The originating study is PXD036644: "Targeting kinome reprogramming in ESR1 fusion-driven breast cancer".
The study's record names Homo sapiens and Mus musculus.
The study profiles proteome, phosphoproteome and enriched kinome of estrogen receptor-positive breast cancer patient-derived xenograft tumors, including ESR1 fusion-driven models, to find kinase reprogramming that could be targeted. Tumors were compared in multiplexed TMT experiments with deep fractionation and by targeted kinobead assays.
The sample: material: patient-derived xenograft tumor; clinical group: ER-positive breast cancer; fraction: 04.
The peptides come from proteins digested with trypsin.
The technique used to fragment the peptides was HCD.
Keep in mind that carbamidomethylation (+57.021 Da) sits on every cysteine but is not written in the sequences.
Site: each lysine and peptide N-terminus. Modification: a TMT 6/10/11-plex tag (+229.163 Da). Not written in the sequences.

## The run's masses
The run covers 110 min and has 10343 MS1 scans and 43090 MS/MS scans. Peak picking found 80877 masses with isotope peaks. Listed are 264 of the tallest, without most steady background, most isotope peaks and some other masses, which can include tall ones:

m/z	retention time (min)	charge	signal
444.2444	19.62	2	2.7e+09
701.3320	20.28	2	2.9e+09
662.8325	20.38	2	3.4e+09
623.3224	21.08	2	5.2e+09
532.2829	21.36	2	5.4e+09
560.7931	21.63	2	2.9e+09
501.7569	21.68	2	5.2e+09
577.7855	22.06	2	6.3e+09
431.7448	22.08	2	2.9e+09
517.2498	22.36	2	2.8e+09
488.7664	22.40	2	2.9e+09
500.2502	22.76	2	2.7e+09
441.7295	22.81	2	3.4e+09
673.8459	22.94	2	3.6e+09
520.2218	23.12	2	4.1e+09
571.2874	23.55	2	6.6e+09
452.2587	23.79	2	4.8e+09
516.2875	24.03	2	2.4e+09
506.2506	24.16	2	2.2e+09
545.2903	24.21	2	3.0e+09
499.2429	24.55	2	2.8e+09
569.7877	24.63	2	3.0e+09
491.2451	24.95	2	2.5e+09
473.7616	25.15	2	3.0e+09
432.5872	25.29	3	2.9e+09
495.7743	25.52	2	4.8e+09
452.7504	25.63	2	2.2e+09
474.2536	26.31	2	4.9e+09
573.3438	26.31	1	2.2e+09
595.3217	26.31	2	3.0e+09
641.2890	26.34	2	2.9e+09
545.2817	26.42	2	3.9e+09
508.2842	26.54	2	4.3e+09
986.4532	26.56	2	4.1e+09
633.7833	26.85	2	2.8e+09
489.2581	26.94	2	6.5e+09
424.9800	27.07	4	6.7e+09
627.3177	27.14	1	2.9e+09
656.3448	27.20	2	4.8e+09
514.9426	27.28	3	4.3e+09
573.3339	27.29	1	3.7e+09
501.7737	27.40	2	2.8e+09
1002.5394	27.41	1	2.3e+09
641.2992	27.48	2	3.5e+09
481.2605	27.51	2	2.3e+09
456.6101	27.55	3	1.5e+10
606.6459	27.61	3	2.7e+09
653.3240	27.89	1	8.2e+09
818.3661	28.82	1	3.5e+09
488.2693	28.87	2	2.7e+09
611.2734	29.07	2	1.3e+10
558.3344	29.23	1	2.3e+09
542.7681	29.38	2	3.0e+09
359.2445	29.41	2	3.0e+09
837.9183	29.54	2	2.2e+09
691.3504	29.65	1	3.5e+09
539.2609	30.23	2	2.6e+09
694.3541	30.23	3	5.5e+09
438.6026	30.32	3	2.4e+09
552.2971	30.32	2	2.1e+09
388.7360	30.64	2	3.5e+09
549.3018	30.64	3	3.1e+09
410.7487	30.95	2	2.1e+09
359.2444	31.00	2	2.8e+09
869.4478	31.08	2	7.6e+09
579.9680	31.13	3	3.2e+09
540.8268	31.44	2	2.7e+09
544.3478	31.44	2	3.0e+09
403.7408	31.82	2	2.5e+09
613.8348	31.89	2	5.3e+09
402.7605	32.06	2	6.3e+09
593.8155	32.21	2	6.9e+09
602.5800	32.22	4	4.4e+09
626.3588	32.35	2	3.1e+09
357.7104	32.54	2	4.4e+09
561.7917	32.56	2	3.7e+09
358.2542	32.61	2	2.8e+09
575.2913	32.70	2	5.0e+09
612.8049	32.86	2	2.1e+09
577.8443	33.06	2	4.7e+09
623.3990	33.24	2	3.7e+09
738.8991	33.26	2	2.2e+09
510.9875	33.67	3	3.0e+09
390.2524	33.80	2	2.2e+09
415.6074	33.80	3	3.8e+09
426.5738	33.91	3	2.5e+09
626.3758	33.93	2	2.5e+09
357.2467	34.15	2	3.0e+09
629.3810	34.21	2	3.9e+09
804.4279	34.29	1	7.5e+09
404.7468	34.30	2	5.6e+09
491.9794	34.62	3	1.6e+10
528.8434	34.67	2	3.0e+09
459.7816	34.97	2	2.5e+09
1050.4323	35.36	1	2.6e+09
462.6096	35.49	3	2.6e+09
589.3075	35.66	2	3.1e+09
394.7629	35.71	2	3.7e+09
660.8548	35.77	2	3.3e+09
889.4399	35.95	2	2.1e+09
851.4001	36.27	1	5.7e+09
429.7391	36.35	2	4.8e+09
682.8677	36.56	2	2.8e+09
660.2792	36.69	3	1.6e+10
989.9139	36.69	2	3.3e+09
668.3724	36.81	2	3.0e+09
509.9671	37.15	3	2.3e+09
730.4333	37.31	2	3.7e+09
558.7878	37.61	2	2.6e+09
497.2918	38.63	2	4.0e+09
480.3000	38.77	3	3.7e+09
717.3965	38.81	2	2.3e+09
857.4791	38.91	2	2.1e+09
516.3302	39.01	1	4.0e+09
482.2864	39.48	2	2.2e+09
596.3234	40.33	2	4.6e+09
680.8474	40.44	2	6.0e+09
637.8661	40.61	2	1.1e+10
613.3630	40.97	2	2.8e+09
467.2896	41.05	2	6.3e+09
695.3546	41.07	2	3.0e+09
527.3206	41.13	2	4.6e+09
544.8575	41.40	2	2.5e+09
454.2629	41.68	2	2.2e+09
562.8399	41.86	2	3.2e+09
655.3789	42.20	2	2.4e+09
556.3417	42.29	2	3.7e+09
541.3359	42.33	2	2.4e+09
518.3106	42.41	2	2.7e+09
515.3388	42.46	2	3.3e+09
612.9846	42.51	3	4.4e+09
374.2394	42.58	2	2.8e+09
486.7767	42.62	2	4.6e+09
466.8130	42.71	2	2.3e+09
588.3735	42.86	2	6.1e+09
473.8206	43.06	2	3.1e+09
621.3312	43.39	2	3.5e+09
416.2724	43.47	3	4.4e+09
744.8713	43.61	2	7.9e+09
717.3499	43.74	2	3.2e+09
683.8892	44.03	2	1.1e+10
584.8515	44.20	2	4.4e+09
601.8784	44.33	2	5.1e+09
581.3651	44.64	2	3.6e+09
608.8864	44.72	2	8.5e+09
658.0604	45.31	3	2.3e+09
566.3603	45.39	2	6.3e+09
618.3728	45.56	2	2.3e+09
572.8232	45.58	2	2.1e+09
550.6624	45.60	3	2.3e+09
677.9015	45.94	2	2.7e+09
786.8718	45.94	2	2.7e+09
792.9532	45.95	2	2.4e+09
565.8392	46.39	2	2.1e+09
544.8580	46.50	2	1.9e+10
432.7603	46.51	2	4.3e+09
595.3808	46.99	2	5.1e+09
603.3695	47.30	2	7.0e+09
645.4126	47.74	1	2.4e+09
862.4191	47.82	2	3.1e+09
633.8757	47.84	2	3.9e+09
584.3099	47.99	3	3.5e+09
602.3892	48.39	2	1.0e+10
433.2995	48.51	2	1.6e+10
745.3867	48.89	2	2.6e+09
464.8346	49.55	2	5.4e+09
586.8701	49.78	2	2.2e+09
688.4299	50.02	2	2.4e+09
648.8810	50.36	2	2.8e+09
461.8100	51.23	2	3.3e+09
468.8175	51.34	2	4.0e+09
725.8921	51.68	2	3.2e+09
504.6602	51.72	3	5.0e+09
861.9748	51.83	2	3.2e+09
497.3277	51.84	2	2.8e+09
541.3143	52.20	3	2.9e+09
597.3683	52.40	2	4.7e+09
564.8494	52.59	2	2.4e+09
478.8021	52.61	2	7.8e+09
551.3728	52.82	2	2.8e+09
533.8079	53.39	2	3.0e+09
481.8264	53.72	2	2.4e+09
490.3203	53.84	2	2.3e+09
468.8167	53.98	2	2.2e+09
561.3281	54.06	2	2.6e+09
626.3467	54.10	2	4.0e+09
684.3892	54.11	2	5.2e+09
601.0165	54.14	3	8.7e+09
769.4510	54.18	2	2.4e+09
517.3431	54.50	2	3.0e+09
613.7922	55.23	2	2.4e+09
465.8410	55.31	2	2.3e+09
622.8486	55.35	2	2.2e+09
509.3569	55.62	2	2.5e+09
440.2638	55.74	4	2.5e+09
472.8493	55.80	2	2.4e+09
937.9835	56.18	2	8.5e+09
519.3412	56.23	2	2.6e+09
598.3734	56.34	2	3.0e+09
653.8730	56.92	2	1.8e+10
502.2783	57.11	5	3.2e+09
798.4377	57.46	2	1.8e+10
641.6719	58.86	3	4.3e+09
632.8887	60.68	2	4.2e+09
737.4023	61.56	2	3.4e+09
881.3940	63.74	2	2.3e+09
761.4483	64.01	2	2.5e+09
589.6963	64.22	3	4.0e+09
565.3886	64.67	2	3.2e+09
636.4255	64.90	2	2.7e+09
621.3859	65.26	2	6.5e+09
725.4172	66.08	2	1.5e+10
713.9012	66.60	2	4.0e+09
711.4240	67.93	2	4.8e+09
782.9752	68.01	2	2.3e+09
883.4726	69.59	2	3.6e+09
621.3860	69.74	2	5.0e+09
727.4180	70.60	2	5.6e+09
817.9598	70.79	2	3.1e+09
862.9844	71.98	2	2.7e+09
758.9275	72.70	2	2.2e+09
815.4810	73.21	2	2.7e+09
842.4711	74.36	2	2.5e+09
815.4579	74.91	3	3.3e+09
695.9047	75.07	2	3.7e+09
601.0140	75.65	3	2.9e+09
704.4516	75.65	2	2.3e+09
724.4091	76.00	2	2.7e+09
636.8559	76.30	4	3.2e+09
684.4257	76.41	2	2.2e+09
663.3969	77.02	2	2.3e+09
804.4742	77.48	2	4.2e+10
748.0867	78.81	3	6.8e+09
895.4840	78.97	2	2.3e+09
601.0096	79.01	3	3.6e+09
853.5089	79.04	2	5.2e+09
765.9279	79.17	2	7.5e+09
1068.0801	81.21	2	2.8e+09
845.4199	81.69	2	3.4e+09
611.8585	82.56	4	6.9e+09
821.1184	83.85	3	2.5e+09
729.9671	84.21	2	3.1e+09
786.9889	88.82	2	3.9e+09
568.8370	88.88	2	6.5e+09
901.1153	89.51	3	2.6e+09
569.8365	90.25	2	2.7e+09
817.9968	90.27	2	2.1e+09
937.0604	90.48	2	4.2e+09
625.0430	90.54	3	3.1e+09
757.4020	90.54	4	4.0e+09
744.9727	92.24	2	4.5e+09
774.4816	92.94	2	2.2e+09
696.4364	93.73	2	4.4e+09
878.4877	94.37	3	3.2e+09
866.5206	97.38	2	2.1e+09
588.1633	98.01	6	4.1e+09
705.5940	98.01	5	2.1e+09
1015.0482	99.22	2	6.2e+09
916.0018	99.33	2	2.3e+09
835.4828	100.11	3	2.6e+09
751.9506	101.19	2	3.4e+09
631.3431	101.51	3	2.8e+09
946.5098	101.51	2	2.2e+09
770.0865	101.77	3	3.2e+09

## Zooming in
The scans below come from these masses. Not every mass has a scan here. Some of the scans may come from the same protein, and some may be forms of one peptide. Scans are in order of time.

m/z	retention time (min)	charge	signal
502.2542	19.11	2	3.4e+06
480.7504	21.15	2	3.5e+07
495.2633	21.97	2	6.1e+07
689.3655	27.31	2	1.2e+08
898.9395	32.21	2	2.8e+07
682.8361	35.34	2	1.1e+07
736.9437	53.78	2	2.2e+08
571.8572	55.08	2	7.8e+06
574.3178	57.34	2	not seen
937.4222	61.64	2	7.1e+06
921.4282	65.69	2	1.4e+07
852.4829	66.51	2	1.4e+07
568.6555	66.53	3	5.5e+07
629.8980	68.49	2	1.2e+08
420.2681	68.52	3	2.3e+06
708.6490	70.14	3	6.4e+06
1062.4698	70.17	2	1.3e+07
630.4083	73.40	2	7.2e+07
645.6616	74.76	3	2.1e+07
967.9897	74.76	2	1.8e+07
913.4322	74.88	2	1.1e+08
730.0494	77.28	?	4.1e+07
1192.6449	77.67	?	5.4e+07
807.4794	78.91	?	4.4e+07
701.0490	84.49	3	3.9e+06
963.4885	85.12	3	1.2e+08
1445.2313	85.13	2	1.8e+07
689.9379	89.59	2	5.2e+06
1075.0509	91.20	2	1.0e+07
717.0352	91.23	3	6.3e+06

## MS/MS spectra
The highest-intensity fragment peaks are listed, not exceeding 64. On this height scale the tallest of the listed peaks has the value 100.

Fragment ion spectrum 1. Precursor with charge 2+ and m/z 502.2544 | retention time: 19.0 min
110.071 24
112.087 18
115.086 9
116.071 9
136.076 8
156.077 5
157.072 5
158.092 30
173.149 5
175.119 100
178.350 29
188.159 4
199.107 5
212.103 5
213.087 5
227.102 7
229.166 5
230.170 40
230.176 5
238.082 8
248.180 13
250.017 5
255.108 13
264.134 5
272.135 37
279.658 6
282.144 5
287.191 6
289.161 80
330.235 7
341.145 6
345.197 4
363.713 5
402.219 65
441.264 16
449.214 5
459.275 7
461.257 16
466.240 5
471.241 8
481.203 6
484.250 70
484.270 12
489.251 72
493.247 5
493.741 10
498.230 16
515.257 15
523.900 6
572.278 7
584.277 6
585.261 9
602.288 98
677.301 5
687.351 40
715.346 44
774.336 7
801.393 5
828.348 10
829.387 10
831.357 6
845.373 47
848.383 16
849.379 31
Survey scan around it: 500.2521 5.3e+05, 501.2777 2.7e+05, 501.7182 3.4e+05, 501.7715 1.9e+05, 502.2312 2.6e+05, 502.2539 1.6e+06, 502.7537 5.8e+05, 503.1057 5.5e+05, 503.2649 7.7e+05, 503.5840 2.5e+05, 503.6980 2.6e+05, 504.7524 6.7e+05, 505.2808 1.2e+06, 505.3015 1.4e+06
Top hit: GDSPENR
P(correct): 0.98
Annotation:
- immonium R-NH3, 112.09
- y1-NH3, 158.09
- y1, 175.12
- internal-PE-CO, 199.11
- internal-PE, 227.10
- tag ion, 230.17
- y2-NH3, 272.14
- b1, 287.19
- y2, 289.16
- internal-PEN, 341.15
- b2, 402.22
- a3, 461.26
- b3-H2O, 471.24
- b3, 489.25
- precursor-H2O 2+, 493.25
- precursor-NH3 2+, 493.74
- y4-NH3, 498.23
- y4, 515.26
- y5-H2O, 584.28
- y5-NH3, 585.26
- y5, 602.29
- a5, 687.35
- b5, 715.35
- a6, 801.39
- b6, 829.39

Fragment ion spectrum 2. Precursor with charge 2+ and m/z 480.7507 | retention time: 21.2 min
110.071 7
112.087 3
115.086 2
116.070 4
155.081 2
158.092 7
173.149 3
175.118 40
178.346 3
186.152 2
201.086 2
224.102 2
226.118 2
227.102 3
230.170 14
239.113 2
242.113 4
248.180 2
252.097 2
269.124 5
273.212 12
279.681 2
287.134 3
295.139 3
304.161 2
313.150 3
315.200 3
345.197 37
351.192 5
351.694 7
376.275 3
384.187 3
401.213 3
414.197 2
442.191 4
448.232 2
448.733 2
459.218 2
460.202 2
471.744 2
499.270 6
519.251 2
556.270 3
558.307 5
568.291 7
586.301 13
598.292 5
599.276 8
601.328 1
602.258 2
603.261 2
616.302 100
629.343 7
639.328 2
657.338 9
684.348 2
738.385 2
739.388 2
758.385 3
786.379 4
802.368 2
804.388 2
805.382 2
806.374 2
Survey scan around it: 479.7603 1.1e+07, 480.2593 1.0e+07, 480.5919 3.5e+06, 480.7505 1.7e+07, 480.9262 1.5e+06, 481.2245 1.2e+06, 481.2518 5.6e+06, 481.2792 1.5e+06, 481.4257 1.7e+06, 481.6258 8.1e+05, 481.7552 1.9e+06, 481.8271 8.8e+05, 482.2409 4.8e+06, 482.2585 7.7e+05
Top hit: DPGSAER
P(correct): 0.99
Annotation:
- immonium R-NH3, 112.09
- internal-PG, 155.08
- y1-NH3, 158.09
- y1, 175.12
- internal-AE, 201.09
- internal-PGS-H2O, 224.10
- tag ion, 230.17
- internal-PGS, 242.11
- y2-NH3, 287.13
- y2, 304.16
- internal-PGSA, 313.15
- b1, 345.20
- internal-PGSAE, 442.19
- precursor-H2O 2+, 471.74
- b3, 499.27
- y5, 519.25
- a4, 558.31
- b4-H2O, 568.29
- b4, 586.30
- y6-H2O, 598.29
- y6-NH3, 599.28
- y6, 616.30
- a5, 629.34
- b5-H2O, 639.33
- b5, 657.34
- a6, 758.39
- b6, 786.38

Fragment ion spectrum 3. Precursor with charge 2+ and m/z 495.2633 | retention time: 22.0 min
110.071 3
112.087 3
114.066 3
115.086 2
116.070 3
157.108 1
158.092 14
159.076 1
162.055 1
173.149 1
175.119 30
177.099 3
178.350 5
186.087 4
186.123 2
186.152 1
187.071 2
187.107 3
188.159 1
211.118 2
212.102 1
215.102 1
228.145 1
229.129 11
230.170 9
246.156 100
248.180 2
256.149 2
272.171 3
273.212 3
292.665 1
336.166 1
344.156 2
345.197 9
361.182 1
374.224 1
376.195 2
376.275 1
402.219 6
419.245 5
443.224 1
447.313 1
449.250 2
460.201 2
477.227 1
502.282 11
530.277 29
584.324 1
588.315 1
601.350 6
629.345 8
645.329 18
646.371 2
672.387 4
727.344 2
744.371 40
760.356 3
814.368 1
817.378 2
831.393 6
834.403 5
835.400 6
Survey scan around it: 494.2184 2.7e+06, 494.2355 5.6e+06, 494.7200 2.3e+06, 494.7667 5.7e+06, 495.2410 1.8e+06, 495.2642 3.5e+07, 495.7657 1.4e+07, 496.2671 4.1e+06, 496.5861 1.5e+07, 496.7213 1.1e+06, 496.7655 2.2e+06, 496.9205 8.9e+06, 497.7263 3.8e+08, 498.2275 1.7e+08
Top hit: DGQVDAR
P(correct): 0.99
Annotation:
- immonium R-NH3, 112.09
- y1-H2O, 157.11
- y1-NH3, 158.09
- internal-DA-CO, 159.08
- y1, 175.12
- internal-GQ, 186.09
- internal-DA, 187.07
- internal-VD-CO, 187.11
- internal-VD, 215.10
- y2-H2O, 228.15
- y2-NH3, 229.13
- tag ion, 230.17
- y2, 246.16
- y3-NH3, 344.16
- b1, 345.20
- y3, 361.18
- a2, 374.22
- b2, 402.22
- y4-NH3, 443.22
- a3, 502.28
- b3, 530.28
- a4, 601.35
- b4, 629.35
- y6, 645.33
- b5-NH3, 727.34
- b5, 744.37

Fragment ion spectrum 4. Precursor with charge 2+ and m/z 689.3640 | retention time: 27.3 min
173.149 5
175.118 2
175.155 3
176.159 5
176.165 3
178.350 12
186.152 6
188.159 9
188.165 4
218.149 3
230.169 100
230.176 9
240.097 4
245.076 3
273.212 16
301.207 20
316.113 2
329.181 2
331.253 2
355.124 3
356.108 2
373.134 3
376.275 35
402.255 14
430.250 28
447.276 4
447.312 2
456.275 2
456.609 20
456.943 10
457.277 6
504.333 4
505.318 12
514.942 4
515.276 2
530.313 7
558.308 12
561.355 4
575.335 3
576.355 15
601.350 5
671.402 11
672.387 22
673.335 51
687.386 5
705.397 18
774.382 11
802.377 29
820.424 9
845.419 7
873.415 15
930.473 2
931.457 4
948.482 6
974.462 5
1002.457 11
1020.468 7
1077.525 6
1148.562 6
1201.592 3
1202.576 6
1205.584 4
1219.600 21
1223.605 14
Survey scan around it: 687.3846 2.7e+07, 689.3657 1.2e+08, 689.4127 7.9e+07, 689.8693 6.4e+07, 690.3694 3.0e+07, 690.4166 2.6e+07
Top hit: AEQDEAEK
P(correct): 0.99
Annotation:
- tag ion, 230.17
- internal-DE, 245.08
- a1, 273.21
- b1, 301.21
- internal-DEA, 316.11
- internal-EQD-H2O, 355.12
- internal-EQD, 373.13
- y1, 376.28
- a2, 402.26
- b2, 430.25
- y2, 505.32
- a3, 530.31
- b3, 558.31
- y3, 576.36
- b4, 673.34
- y4-H2O, 687.39
- y4, 705.40
- a5, 774.38
- b5, 802.38
- y5, 820.42
- a6, 845.42
- b6, 873.42
- y6-H2O, 930.47
- y6-NH3, 931.46
- y6, 948.48
- a7, 974.46
- b7, 1002.46
- y7, 1077.53

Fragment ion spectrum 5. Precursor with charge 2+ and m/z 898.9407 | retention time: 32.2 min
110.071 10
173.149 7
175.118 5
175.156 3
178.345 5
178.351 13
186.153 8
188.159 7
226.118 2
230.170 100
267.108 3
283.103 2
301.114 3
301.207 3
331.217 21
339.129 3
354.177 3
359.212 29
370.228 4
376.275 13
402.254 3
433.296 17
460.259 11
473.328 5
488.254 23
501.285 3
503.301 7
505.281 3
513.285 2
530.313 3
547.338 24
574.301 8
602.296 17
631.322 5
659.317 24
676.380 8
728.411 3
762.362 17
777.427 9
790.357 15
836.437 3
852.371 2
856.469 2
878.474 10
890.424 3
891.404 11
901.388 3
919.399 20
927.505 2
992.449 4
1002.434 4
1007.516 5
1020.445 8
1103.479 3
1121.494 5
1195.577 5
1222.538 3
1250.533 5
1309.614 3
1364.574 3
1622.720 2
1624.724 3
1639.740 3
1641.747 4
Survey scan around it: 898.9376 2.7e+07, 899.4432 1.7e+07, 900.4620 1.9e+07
Top hit: EENGMETTENGK
P(correct): 0.99
Annotation:
- tag ion, 230.17
- internal-ENG-H2O, 283.10
- internal-ENG, 301.11
- a1, 331.22
- b1, 359.21
- y1, 376.28
- y2, 433.30
- a2, 460.26
- b2, 488.25
- y3-NH3, 530.31
- y3, 547.34
- a3, 574.30
- b3, 602.30
- a4, 631.32
- b4, 659.32
- y4, 676.38
- a5, 762.36
- y5, 777.43
- b5, 790.36
- y6, 878.47
- precursor-NH3 2+, 890.42
- a6, 891.40
- b6-H2O, 901.39
- b6, 919.40
- a7, 992.45
- b7-H2O, 1002.43
- y7, 1007.52
- b7, 1020.45
- b8-H2O, 1103.48
- b8, 1121.49
- y9, 1195.58
- a9, 1222.54
- b9, 1250.53
- y10, 1309.61
- b10, 1364.57

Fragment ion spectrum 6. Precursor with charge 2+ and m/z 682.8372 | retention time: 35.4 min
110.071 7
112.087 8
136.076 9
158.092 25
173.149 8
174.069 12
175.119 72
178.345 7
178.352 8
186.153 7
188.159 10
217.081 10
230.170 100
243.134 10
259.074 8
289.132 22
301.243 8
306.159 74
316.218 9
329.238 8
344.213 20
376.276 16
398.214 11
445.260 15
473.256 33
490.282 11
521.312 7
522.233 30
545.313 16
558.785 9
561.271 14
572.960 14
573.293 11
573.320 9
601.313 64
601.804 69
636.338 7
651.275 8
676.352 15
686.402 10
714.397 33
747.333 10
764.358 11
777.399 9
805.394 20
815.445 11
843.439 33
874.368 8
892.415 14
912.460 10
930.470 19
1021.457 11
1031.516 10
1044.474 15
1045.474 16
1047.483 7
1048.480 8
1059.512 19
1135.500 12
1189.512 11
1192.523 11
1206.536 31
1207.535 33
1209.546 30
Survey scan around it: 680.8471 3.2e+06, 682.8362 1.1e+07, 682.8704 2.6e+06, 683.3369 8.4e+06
Top hit: NEQLESEMR
P(correct): 0.99
Annotation:
- immonium R-NH3, 112.09
- y1-NH3, 158.09
- y1, 175.12
- internal-ES, 217.08
- tag ion, 230.17
- internal-LE, 243.13
- y2-NH3, 289.13
- y2, 306.16
- a1, 316.22
- b1, 344.21
- a2, 445.26
- b2, 473.26
- y4, 522.23
- a3, 573.32
- b3, 601.31
- y5, 651.28
- a4, 686.40
- b4, 714.40
- y6-NH3, 747.33
- y6, 764.36
- a5, 815.45
- b5, 843.44
- y7, 892.42
- b6-H2O, 912.46
- b6, 930.47
- y8, 1021.46
- a7, 1031.52
- b7, 1059.51

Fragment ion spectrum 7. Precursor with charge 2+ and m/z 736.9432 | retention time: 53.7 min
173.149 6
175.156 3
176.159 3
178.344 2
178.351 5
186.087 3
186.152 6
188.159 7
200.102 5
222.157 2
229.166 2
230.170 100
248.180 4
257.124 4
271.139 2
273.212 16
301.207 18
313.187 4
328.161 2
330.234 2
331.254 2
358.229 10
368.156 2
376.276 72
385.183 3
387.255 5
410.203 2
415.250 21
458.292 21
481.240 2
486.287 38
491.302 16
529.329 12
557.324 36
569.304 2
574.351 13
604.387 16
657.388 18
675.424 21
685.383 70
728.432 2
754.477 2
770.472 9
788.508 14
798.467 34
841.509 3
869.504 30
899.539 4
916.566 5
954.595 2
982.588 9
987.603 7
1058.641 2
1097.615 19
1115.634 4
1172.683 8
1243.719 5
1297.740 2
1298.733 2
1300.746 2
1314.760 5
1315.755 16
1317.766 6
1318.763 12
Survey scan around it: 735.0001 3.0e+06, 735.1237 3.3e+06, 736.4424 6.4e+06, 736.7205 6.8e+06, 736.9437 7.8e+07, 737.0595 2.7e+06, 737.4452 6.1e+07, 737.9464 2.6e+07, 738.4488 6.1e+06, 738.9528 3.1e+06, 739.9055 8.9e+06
Top hit: AGGAAQLALDK
P(correct): 0.99
Annotation:
- internal-GGA, 186.09
- internal-AQ, 200.10
- tag ion, 230.17
- internal-GGAA, 257.12
- internal-AAQ, 271.14
- a1, 273.21
- b1, 301.21
- internal-AQL, 313.19
- internal-GAAQ, 328.16
- a2, 330.23
- b2, 358.23
- y1, 376.28
- a3, 387.26
- b3, 415.25
- a4, 458.29
- b4, 486.29
- y2, 491.30
- a5, 529.33
- b5, 557.32
- y3, 604.39
- a6, 657.39
- y4, 675.42
- b6, 685.38
- precursor-NH3 2+, 728.43
- a7, 770.47
- y5, 788.51
- b7, 798.47
- a8, 841.51
- b8, 869.50
- y6-NH3, 899.54
- y6, 916.57
- a9, 954.60
- b9, 982.59
- y7, 987.60
- y8, 1058.64
- b10, 1097.62
- y10, 1172.68

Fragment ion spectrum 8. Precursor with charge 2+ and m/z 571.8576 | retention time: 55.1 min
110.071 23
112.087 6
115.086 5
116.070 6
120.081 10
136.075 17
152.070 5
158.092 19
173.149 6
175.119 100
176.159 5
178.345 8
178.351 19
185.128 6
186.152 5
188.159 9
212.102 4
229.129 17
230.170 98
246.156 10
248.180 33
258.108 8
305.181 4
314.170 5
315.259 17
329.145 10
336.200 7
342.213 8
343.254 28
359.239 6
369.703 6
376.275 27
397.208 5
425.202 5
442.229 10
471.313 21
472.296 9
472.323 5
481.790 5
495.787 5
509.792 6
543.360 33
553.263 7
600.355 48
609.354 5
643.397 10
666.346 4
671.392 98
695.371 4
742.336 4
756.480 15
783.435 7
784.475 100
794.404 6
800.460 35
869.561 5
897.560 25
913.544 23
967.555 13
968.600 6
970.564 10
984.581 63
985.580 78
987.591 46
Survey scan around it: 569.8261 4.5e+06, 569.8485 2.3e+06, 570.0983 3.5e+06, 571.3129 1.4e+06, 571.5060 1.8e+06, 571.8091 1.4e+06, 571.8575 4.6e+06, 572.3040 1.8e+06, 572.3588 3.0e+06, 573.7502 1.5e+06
Top hit: LQEALIAR
P(correct): 0.99
Annotation:
- immonium R-NH3, 112.09
- y1-NH3, 158.09
- y1, 175.12
- internal-AL, 185.13
- y2-NH3, 229.13
- tag ion, 230.17
- y2, 246.16
- internal-QE, 258.11
- internal-EAL, 314.17
- a1, 315.26
- internal-QEA, 329.15
- y3-NH3, 342.21
- b1, 343.25
- y3, 359.24
- internal-QEAL, 442.23
- b2, 471.31
- y4, 472.32
- y5, 543.36
- b3, 600.36
- a4, 643.40
- b4, 671.39
- a5, 756.48
- y7-NH3, 783.44
- b5, 784.48
- y7, 800.46
- a6, 869.56
- b6, 897.56
- b7, 968.60

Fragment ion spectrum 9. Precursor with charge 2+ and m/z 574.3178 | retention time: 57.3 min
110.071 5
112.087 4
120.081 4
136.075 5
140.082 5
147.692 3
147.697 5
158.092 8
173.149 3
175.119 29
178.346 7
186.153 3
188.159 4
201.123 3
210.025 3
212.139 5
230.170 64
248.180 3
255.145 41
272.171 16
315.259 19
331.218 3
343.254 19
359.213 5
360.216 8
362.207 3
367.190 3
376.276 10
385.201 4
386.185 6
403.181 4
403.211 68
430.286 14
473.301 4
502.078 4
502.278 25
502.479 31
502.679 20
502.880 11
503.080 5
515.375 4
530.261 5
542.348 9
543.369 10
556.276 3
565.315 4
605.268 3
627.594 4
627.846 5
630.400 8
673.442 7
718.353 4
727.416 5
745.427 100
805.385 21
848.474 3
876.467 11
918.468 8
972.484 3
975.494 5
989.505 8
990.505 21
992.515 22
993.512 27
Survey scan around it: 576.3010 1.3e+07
Top hit: ISLSDMPR
P(correct): 0.99
Annotation:
- immonium R-NH3, 112.09
- y1-NH3, 158.09
- y1, 175.12
- internal-SL, 201.12
- tag ion, 230.17
- y2-NH3, 255.15
- y2, 272.17
- a1, 315.26
- b1, 343.25
- y3-H2O, 385.20
- y3-NH3, 386.19
- internal-SLSD, 403.18
- y3, 403.21
- b2, 430.29
- a3, 515.38
- b3, 543.37
- precursor-H2O 2+, 565.32
- y5, 605.27
- b4, 630.40
- y6, 718.35
- b5-H2O, 727.42
- b5, 745.43
- y7, 805.39
- a6, 848.47
- b6, 876.47

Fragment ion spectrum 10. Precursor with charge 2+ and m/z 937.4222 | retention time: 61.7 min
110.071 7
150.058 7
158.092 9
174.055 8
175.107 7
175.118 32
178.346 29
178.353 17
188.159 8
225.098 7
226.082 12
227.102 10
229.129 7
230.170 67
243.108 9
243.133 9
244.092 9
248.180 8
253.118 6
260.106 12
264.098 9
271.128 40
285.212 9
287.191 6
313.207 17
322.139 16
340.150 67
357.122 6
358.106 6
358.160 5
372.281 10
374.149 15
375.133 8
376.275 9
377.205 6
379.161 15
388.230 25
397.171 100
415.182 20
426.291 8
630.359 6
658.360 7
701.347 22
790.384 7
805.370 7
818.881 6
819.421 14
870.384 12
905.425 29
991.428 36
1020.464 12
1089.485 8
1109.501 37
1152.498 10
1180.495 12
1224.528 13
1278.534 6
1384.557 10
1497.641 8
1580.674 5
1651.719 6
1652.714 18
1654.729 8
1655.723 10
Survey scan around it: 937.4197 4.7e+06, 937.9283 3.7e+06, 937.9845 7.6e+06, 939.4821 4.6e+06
Top hit: M(ox)LCDTW(diox)CIEAAAR
P(correct): 0.90
Annotation:
- y1-NH3, 158.09
- y1, 175.12
- y2-NH3, 229.13
- tag ion, 230.17
- b1, 377.21
- y4, 388.23
- b2-CH4SO, 426.29
- y6, 630.36
- b4-CH4SO, 701.35
- y7, 790.38
- precursor-CH4SO 2+, 905.43
- y8-NH3, 991.43
- b6-CH4SO, 1020.46
- y9, 1109.50
- b7-CH4SO, 1180.50
- y10, 1224.53
- y11, 1384.56
- y12, 1497.64

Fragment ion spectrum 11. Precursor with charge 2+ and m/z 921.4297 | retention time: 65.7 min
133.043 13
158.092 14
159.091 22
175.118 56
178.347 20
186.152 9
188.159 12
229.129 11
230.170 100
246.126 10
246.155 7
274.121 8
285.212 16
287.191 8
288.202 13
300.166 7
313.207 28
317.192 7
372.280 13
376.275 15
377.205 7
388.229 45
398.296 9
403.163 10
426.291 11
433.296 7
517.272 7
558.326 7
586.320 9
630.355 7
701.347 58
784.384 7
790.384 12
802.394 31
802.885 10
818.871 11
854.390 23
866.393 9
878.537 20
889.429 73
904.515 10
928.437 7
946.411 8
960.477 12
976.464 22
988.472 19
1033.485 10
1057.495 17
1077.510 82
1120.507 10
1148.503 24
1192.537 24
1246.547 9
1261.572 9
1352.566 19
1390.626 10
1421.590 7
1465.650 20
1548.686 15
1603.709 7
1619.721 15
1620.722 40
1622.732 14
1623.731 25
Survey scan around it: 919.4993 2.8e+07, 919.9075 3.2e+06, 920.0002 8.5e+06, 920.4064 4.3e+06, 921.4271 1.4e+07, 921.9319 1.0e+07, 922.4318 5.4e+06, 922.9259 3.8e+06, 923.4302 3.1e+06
Relative to scan 10, the neutral mass is about 31.98 Da lighter. Recurring here: scan 10's b1, y1, y4, y6 and y7. Moved by the same mass: that scan's y9 to 1077.51, y10 to 1192.54, y11 to 1352.57, y12 to 1465.65.
Top hit: M(ox)LCDTWCIEAAAR
P(correct): 0.99
Annotation:
- immonium C(cam), 133.04
- y1-NH3, 158.09
- immonium W, 159.09
- y1, 175.12
- y2-NH3, 229.13
- tag ion, 230.17
- y2, 246.16
- y3-NH3, 300.17
- y3, 317.19
- b1, 377.21
- y4, 388.23
- internal-CIE, 403.16
- b2-CH4SO, 426.29
- y5, 517.27
- b3-CH4SO, 586.32
- y6, 630.36
- b4-CH4SO, 701.35
- y7, 790.38
- b5-CH4SO, 802.39
- b5, 866.39
- precursor-CH4SO 2+, 889.43
- y8, 976.46
- b6-CH4SO, 988.47
- y9, 1077.51
- b7-CH4SO, 1148.50
- y10, 1192.54
- y11, 1352.57
- b9-CH4SO, 1390.63
- y12, 1465.65

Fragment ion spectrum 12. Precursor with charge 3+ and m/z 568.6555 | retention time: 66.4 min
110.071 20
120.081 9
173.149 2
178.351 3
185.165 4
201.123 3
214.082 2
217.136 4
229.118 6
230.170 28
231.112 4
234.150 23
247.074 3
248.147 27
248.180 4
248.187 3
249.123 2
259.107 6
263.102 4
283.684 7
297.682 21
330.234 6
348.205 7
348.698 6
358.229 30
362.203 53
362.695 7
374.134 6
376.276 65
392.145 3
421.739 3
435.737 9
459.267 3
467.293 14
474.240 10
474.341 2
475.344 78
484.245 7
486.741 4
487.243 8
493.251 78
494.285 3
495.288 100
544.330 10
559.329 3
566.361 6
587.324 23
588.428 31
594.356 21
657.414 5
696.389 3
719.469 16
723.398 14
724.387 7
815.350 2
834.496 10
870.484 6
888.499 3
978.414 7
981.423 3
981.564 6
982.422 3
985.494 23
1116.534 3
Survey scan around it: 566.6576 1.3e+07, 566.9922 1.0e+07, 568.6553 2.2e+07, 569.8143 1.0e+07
Top hit: QHVEFDMLVK
P(correct): 0.99
Annotation:
- immonium H, 110.07
- immonium F, 120.08
- internal-VE-CO, 201.12
- internal-VE, 229.12
- tag ion, 230.17
- internal-DM, 247.07
- b2 2+, 248.15
- internal-FD, 263.10
- b3 2+, 297.68
- a1, 330.23
- b1, 358.23
- b4 2+, 362.20
- internal-EFD-H2O, 374.13
- y1, 376.28
- internal-EFD, 392.15
- b5 2+, 435.74
- a2, 467.29
- y2, 475.34
- b6-H2O 2+, 484.25
- b6 2+, 493.25
- b2, 495.29
- a3, 566.36
- y3, 588.43
- b3, 594.36
- y4, 719.47
- b4, 723.40
- y5, 834.50
- y6, 981.56
- b6, 985.49
- b7, 1116.53

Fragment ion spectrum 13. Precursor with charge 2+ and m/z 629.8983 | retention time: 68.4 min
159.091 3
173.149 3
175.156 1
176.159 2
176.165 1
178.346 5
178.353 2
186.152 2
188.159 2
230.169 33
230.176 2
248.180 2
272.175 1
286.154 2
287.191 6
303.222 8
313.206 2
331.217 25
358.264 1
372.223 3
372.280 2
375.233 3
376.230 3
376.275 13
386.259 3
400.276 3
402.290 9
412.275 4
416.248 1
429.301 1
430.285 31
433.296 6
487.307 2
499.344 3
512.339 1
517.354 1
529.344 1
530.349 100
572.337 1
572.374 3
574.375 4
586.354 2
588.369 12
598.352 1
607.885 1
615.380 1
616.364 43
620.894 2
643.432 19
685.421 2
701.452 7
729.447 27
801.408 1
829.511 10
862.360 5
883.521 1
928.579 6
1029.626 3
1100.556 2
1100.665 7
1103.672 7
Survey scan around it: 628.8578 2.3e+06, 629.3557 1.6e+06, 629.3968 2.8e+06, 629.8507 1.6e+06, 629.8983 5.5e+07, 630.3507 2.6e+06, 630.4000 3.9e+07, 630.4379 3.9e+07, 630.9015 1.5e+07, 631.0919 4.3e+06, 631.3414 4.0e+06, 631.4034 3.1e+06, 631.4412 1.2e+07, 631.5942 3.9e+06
Top hit: TVWLPGK
P(correct): 0.99
Annotation:
- immonium W, 159.09
- tag ion, 230.17
- internal-VW, 286.15
- a1, 303.22
- b1, 331.22
- y1-H2O, 358.26
- y1, 376.28
- a2, 402.29
- b2-H2O, 412.28
- b2, 430.29
- y2, 433.30
- y3-H2O, 512.34
- y3, 530.35
- a3, 588.37
- b3-H2O, 598.35
- b3, 616.36
- precursor-H2O 2+, 620.89
- y4, 643.43
- a4, 701.45
- b4, 729.45
- y5, 829.51
- b6, 883.52
- y6, 928.58

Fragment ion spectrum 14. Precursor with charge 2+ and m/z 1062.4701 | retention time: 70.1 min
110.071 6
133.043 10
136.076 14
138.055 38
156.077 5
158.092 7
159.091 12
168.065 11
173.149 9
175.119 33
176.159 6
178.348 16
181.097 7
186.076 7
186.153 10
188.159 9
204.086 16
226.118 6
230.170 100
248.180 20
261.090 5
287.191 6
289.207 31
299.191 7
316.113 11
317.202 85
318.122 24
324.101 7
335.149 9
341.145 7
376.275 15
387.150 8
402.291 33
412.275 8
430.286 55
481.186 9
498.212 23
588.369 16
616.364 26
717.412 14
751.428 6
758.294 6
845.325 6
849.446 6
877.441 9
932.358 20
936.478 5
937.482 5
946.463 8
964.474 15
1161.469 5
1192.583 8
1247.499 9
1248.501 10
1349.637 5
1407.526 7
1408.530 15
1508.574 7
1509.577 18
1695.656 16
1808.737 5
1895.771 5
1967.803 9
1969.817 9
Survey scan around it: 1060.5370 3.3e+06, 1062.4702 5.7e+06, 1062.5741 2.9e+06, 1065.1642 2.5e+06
Top hit: SLWTCSVESSMEYCR
P(correct): 0.99
Annotation:
- immonium C(cam), 133.04
- immonium Y, 136.08
- y1-NH3, 158.09
- immonium W, 159.09
- y1, 175.12
- tag ion, 230.17
- internal-ME, 261.09
- a1, 289.21
- b1, 317.20
- y2-NH3, 318.12
- internal-YC, 324.10
- y2, 335.15
- a2, 402.29
- b2-H2O, 412.28
- b2, 430.29
- y3-NH3, 481.19
- y3, 498.21
- a3, 588.37
- b3, 616.36
- b4, 717.41
- y5, 758.29
- y6, 845.33
- a5, 849.45
- b5, 877.44
- y7, 932.36
- a6, 936.48
- a6 isotope, 937.48
- b6-H2O, 946.46
- b6, 964.47
- b8, 1192.58
- y10, 1247.50
- y10 isotope, 1248.50
- y11, 1407.53
- y12, 1508.57

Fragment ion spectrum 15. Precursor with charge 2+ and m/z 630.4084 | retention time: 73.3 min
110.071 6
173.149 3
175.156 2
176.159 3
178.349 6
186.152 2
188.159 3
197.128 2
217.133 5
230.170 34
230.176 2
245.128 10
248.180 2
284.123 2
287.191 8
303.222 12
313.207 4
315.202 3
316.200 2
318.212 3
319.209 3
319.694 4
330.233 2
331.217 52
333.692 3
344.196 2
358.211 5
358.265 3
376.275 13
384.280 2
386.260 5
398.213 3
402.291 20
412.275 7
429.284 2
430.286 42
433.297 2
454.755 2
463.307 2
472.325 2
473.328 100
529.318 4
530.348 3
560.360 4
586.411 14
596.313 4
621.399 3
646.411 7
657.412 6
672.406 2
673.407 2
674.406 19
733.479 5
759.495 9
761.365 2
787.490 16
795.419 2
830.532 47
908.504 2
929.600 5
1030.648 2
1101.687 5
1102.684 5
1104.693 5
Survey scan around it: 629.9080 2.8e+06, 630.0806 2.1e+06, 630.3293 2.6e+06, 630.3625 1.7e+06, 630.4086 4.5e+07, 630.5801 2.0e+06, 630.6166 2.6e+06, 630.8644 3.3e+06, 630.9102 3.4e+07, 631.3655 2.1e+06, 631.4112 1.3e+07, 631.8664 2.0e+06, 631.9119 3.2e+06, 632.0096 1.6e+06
Top hit: TVPFLPK
P(correct): 0.99
Annotation:
- internal-VP, 197.13
- internal-PF-CO, 217.13
- tag ion, 230.17
- internal-PF, 245.13
- a1, 303.22
- b1, 331.22
- internal-VPF, 344.20
- internal-PFL, 358.21
- y1-H2O, 358.27
- y1, 376.28
- a2, 402.29
- b2-H2O, 412.28
- b2, 430.29
- y2, 473.33
- y3, 586.41
- precursor-H2O 2+, 621.40
- a4, 646.41
- b4, 674.41
- y4, 733.48
- a5, 759.50
- b5, 787.49
- y5, 830.53
- y6, 929.60
Probable co-eluting peptide: LEGHELPADLPPHLIPPSK/4 at m/z 630.36, with y2 463.31, b3 529.32, y3 560.36, y4 657.41, b5 795.42, b6 908.50

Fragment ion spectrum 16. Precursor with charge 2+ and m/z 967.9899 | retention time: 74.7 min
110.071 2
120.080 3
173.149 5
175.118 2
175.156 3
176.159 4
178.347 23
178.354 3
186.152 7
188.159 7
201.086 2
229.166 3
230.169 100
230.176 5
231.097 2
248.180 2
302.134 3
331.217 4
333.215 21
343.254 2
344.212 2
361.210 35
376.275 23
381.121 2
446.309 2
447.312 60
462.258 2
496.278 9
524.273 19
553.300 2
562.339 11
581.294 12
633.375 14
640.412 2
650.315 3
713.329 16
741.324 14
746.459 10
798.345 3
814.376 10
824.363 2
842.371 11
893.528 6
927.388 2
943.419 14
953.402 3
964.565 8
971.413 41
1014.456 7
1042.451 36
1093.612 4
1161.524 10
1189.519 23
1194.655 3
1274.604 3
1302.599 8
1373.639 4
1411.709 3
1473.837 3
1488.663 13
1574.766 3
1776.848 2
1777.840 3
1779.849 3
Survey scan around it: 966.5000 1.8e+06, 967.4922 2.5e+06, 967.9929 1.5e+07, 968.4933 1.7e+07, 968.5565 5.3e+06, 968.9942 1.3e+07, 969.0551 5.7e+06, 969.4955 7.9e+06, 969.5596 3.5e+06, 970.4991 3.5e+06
Top hit: MYGCTEAFLADAK
P(correct): 0.99
Annotation:
- immonium F, 120.08
- internal-EA, 201.09
- tag ion, 230.17
- internal-TE, 231.10
- internal-TEA, 302.13
- a1, 333.22
- b1, 361.21
- y1, 376.28
- internal-YGC, 381.12
- y2, 447.31
- a2, 496.28
- b2, 524.27
- a3, 553.30
- y3, 562.34
- b3, 581.29
- y4, 633.38
- a4, 713.33
- b4, 741.32
- y5, 746.46
- a5, 814.38
- b5-H2O, 824.36
- b5, 842.37
- y6, 893.53
- a6, 943.42
- b6-H2O, 953.40
- y7, 964.57
- b6, 971.41
- a7, 1014.46
- b7, 1042.45
- y8, 1093.61
- a8, 1161.52
- b8, 1189.52
- y9, 1194.66
- a9, 1274.60
- b9, 1302.60
- b10, 1373.64
- y11, 1411.71
- b11, 1488.66
- y12, 1574.77

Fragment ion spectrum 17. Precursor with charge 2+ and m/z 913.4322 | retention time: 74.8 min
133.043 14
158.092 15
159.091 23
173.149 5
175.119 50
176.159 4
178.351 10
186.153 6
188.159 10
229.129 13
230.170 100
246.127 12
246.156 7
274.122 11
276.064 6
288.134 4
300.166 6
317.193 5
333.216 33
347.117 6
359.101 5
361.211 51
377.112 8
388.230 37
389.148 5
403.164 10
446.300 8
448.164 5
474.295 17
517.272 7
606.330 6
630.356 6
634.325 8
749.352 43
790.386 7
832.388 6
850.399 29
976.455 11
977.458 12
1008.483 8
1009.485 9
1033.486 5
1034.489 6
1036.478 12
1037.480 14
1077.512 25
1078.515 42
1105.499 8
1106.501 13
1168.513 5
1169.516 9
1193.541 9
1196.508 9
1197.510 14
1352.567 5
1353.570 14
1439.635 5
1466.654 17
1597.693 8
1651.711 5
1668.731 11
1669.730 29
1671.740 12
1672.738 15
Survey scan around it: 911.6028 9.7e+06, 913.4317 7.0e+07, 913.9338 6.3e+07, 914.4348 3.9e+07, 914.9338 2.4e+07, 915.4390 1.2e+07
Compared with scan 11, the neutral mass is about 16.00 Da lighter. Recurring here: that scan's y2, y3, y4, y5, y6, y7, y9 and y11. Shifted by that mass: that scan's b1 to 361.21, b5 to 850.40.
Top hit: MLCDTWCIEAAAR
P(correct): 0.99
Annotation:
- immonium C(cam), 133.04
- y1-NH3, 158.09
- immonium W, 159.09
- y1, 175.12
- y2-NH3, 229.13
- tag ion, 230.17
- internal-LC-CO, 246.13
- y2, 246.16
- internal-LC, 274.12
- internal-CD, 276.06
- internal-TW, 288.13
- y3-NH3, 300.17
- y3, 317.19
- a1, 333.22
- internal-WC, 347.12
- internal-CDT-H2O, 359.10
- b1, 361.21
- internal-CDT, 377.11
- y4, 388.23
- internal-LCD, 389.15
- internal-DTW, 403.16
- a2, 446.30
- internal-TWC, 448.16
- b2, 474.30
- y5, 517.27
- a3, 606.33
- y6, 630.36
- b3, 634.33
- b4, 749.35
- y7, 790.39
- b5-H2O, 832.39
- b5, 850.40
- a6, 1008.48
- a6 isotope, 1009.49
- b6, 1036.48
- b6 isotope, 1037.48
- y9, 1077.51
- a7, 1168.51
- b7, 1196.51
- y11, 1352.57

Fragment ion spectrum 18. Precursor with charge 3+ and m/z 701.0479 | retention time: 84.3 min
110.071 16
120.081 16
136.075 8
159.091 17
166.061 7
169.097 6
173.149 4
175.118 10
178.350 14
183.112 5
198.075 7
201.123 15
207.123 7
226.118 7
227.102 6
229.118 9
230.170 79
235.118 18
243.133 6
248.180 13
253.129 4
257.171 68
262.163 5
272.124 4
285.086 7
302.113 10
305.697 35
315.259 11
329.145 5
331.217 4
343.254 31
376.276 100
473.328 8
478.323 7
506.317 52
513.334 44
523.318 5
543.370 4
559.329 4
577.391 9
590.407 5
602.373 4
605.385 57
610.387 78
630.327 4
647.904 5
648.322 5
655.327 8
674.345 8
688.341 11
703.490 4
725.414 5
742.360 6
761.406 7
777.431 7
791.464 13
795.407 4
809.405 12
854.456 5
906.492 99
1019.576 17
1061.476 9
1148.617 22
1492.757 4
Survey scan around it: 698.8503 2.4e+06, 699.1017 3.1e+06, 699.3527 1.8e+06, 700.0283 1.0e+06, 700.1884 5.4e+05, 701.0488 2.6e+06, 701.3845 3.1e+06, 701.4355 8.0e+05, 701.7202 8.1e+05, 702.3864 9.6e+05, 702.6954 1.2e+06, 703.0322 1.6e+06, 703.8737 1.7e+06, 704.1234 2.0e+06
Top hit: LYVWDLEVEDPHK
P(correct): 0.99
Annotation:
- immonium H, 110.07
- immonium Y, 136.08
- immonium W, 159.09
- internal-DL-CO, 201.12
- internal-PH-CO, 207.12
- internal-DL, 229.12
- tag ion, 230.17
- internal-PH, 235.12
- internal-LE, 243.13
- y2 2+, 257.17
- internal-WD, 302.11
- y3 2+, 305.70
- a1, 315.26
- b1, 343.25
- y1, 376.28
- a2, 478.32
- b2, 506.32
- y2, 513.33
- a3, 577.39
- b3, 605.39
- y3, 610.39
- y4, 725.41
- b4, 791.46
- y5, 854.46
- b5, 906.49
- b6, 1019.58
- b7, 1148.62

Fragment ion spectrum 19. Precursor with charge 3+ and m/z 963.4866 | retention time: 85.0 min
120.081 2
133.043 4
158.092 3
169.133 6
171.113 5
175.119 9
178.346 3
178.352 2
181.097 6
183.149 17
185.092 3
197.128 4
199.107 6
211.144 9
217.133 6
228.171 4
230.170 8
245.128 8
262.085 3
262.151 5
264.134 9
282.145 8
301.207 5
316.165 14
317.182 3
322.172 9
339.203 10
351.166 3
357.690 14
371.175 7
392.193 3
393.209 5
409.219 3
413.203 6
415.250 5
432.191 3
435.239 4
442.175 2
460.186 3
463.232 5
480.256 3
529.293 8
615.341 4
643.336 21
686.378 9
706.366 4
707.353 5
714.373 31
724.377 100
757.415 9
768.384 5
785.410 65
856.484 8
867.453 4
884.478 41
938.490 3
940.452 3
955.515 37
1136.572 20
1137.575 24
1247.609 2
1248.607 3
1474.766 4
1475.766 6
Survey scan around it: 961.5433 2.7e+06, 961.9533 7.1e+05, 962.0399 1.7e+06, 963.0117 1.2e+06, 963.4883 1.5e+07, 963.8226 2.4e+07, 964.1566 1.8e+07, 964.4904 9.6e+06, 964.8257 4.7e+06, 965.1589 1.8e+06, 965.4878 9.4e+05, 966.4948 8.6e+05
Top hit: ANNNAAVAPTTCPLQPVTDPFAFSR
P(correct): 0.99
Annotation:
- immonium F, 120.08
- immonium C(cam), 133.04
- y1-NH3, 158.09
- internal-PV-CO, 169.13
- internal-AV, 171.11
- y1, 175.12
- internal-PT-H2O, 181.10
- internal-PL-CO, 183.15
- internal-PV, 197.13
- internal-PT, 199.11
- internal-PL, 211.14
- tag ion, 230.17
- y2-NH3, 245.13
- internal-TC, 262.09
- y2, 262.15
- b1, 301.21
- internal-PFA, 316.17
- internal-PLQ, 339.20
- internal-CPL, 371.18
- y3-NH3, 392.19
- y3, 409.22
- internal-PVTD, 413.20
- b2, 415.25
- internal-PTTC, 460.19
- y4-NH3, 463.23
- y4, 480.26
- b3, 529.29
- a4, 615.34
- b4, 643.34
- a5, 686.38
- y6-H2O, 706.37
- y6-NH3, 707.35
- b5, 714.37
- y6, 724.38
- a6, 757.42
- b6-NH3, 768.38
- b6, 785.41
- a7, 856.48
- b7-NH3, 867.45
- b7, 884.48
- b8-NH3, 938.49
- y8, 940.45
- b8, 955.52
- y10, 1136.57
- y10 isotope, 1137.58
- y11-NH3, 1247.61
- y11-NH3 isotope, 1248.61
- y13, 1474.77
- y13 isotope, 1475.77

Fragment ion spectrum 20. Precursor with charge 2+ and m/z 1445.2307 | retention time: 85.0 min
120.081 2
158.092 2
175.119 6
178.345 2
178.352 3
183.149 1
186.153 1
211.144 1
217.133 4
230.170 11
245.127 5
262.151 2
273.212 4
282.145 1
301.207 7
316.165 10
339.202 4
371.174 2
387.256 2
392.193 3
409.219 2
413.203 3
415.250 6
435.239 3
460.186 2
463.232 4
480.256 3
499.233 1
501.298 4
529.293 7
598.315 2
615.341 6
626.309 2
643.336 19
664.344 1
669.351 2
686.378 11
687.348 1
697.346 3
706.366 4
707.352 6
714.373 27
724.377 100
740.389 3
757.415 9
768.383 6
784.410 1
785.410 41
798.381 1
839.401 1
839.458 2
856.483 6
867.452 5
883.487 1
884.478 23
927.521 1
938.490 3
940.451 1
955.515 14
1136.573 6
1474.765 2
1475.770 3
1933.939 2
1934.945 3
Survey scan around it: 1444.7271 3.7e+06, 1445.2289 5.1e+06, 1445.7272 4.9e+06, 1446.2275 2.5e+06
Top hit: ANNNAAVAPTTCPLQPVTDPFAFSR as its M+1 isotope
P(correct): 0.99
Annotation:
- immonium F, 120.08
- y1-NH3, 158.09
- y1, 175.12
- internal-PL-CO, 183.15
- internal-PL, 211.14
- tag ion, 230.17
- y2-NH3, 245.13
- y2, 262.15
- a1, 273.21
- b1, 301.21
- internal-PFA, 316.17
- internal-PLQ, 339.20
- internal-CPL, 371.17
- a2, 387.26
- y3-NH3, 392.19
- y3, 409.22
- internal-PVTD, 413.20
- b2, 415.25
- internal-PTTC, 460.19
- y4-NH3, 463.23
- y4, 480.26
- internal-CPLQ, 499.23
- a3, 501.30
- b3, 529.29
- a4, 615.34
- b4-NH3, 626.31
- b4, 643.34
- a5, 686.38
- b5-NH3, 697.35
- y6-H2O, 706.37
- y6-NH3, 707.35
- b5, 714.37
- y6, 724.38
- a6, 757.42
- b6-NH3, 768.38
- b6, 785.41
- y7, 839.40
- a7, 856.48
- b7-NH3, 867.45
- b7, 884.48
- a8, 927.52
- b8-NH3, 938.49
- y8, 940.45
- b8, 955.52
- y10, 1136.57
- y13, 1474.77
- y13 isotope, 1475.77
- y17, 1933.94
- y17 isotope, 1934.95

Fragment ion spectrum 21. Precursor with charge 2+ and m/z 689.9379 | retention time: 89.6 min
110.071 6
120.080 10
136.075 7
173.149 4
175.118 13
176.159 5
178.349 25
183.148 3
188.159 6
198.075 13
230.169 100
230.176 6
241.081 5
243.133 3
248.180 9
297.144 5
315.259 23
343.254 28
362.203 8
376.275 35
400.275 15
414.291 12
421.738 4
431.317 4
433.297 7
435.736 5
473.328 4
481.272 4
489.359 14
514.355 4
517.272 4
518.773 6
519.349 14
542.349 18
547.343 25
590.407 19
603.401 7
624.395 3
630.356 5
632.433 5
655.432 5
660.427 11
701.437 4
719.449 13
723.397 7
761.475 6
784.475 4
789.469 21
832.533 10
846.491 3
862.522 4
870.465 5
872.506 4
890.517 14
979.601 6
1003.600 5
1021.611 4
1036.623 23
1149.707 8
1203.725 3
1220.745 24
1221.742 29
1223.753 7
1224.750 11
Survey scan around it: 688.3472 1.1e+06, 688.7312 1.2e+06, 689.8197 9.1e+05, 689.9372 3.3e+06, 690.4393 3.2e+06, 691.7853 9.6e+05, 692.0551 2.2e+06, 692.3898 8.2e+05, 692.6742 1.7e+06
Top hit: IGFLETLK
P(correct): 0.99
Annotation:
- immonium F, 120.08
- tag ion, 230.17
- internal-LE, 243.13
- a1, 315.26
- b1, 343.25
- y1, 376.28
- b2, 400.28
- y2, 489.36
- a3, 519.35
- b3, 547.34
- y3, 590.41
- a4, 632.43
- b4, 660.43
- y4-H2O, 701.44
- y4, 719.45
- a5, 761.48
- b5, 789.47
- y5, 832.53
- a6, 862.52
- b6-H2O, 872.51
- b6, 890.52
- y6, 979.60
- b7, 1003.60
- y7, 1036.62

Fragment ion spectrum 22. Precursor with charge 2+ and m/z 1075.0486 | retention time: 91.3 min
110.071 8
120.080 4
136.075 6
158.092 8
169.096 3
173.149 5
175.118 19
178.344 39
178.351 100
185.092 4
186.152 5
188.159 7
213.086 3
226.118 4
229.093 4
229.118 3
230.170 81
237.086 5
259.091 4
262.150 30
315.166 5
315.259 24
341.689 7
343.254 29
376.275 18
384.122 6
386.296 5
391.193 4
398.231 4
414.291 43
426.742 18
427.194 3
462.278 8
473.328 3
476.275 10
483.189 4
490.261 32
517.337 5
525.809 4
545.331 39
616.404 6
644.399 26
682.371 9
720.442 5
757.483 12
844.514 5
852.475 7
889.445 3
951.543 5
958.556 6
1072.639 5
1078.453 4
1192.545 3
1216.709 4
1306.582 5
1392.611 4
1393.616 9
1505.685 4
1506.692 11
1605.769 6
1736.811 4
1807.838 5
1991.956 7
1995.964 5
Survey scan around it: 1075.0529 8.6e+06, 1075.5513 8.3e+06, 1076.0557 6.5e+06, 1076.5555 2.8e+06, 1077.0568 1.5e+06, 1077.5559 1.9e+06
Top hit: LAMVLSNLNNNMDVESR
P(correct): 0.99
Annotation:
- y1-NH3, 158.09
- y1, 175.12
- tag ion, 230.17
- y2, 262.15
- internal-LSN, 315.17
- a1, 315.26
- b1, 343.25
- a2, 386.30
- y3, 391.19
- b2, 414.29
- y4, 490.26
- a3, 517.34
- b3, 545.33
- a4, 616.40
- b4, 644.40
- b5, 757.48
- b6, 844.51
- b7, 958.56
- y9, 1078.45
- y12, 1392.61
- y13, 1505.69

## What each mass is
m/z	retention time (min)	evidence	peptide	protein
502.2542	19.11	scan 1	GDSPENR	SEC16A
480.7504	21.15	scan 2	DPGSAER	ZMYND8 (or a close relative)
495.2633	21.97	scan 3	DGQVDAR	ZMYND8 (or a close relative)
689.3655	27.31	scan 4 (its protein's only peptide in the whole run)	AEQDEAEK	RRS1 (rests on one peptide)
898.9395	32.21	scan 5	EENGMETTENGK	INTS13
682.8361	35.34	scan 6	NEQLESEMR	Golgb1
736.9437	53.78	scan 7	AGGAAQLALDK	ACADVL
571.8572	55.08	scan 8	LQEALIAR	Golgb1
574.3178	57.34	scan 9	ISLSDMPR	ZMYND8 (or a close relative)
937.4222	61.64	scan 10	M(ox)LCDTW(diox)CIEAAAR	ACADVL
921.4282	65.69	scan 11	M(ox)LCDTWCIEAAAR	ACADVL
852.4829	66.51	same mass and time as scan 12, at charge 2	QHVEFDMLVK	INTS13
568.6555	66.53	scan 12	QHVEFDMLVK	INTS13
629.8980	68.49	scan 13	TVWLPGK	SEC16A
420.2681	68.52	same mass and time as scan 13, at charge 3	TVWLPGK	SEC16A
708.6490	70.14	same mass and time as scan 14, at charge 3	SLWTCSVESSMEYCR	INTS13
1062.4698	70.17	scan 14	SLWTCSVESSMEYCR	INTS13
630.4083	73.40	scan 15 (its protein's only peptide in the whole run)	TVPFLPK	DTNBP1 (rests on one peptide)
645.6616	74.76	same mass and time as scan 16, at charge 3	MYGCTEAFLADAK	ZMYND8 (or a close relative)
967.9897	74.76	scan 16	MYGCTEAFLADAK	ZMYND8 (or a close relative)
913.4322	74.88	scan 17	MLCDTWCIEAAAR	ACADVL
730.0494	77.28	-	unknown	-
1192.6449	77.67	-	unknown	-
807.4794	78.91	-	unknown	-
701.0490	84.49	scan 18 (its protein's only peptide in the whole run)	LYVWDLEVEDPHK	EED (rests on one peptide)
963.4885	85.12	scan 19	ANNNAAVAPTTCPLQPVTDPFAFSR	SEC16A
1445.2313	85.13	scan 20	ANNNAAVAPTTCPLQPVTDPFAFSR as its M+1 isotope	SEC16A
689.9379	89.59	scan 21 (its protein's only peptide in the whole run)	IGFLETLK	ZDHHC9 (rests on one peptide)
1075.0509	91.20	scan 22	LAMVLSNLNNNMDVESR	SEC16A
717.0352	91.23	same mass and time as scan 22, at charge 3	LAMVLSNLNNNMDVESR	SEC16A

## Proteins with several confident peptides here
- Scans 1, 13, 19, 20 and 22: 4 peptides of Protein transport protein Sec16A (SEC16A, O15027, Homo sapiens). These scans cover residues 35-59, 340-346, 1566-1572 and 1705-1721 of its 2357 residues.
- Scans 2, 3, 9 and 16: 4 peptides of Isoform 8 of MYND-type zinc finger-containing chromatin reader ZMYND8 (ZMYND8, Q9ULU4-8, Homo sapiens). These scans cover residues 29-35, 226-238, 320-326 and 444-451 of its 1107 residues. Each could also come from a close relative.
- Scans 5, 12 and 14: 3 peptides of Integrator complex subunit 13 (INTS13, Q9NVM9, Homo sapiens). These scans cover residues 26-35, 50-64 and 691-702 of its 706 residues.
- Scans 6 and 8: 2 peptides of Golgb1 protein (Golgb1, B2RWW2, Mus musculus). These scans cover residues 1174-1181 and 1939-1947 of its 3238 residues.
- Scans 7, 10, 11 and 17: 2 peptides of Very long-chain specific acyl-CoA dehydrogenase, mitochondrial (ACADVL, P49748, Homo sapiens). These scans cover residues 41-51 and 601-613 of its 655 residues.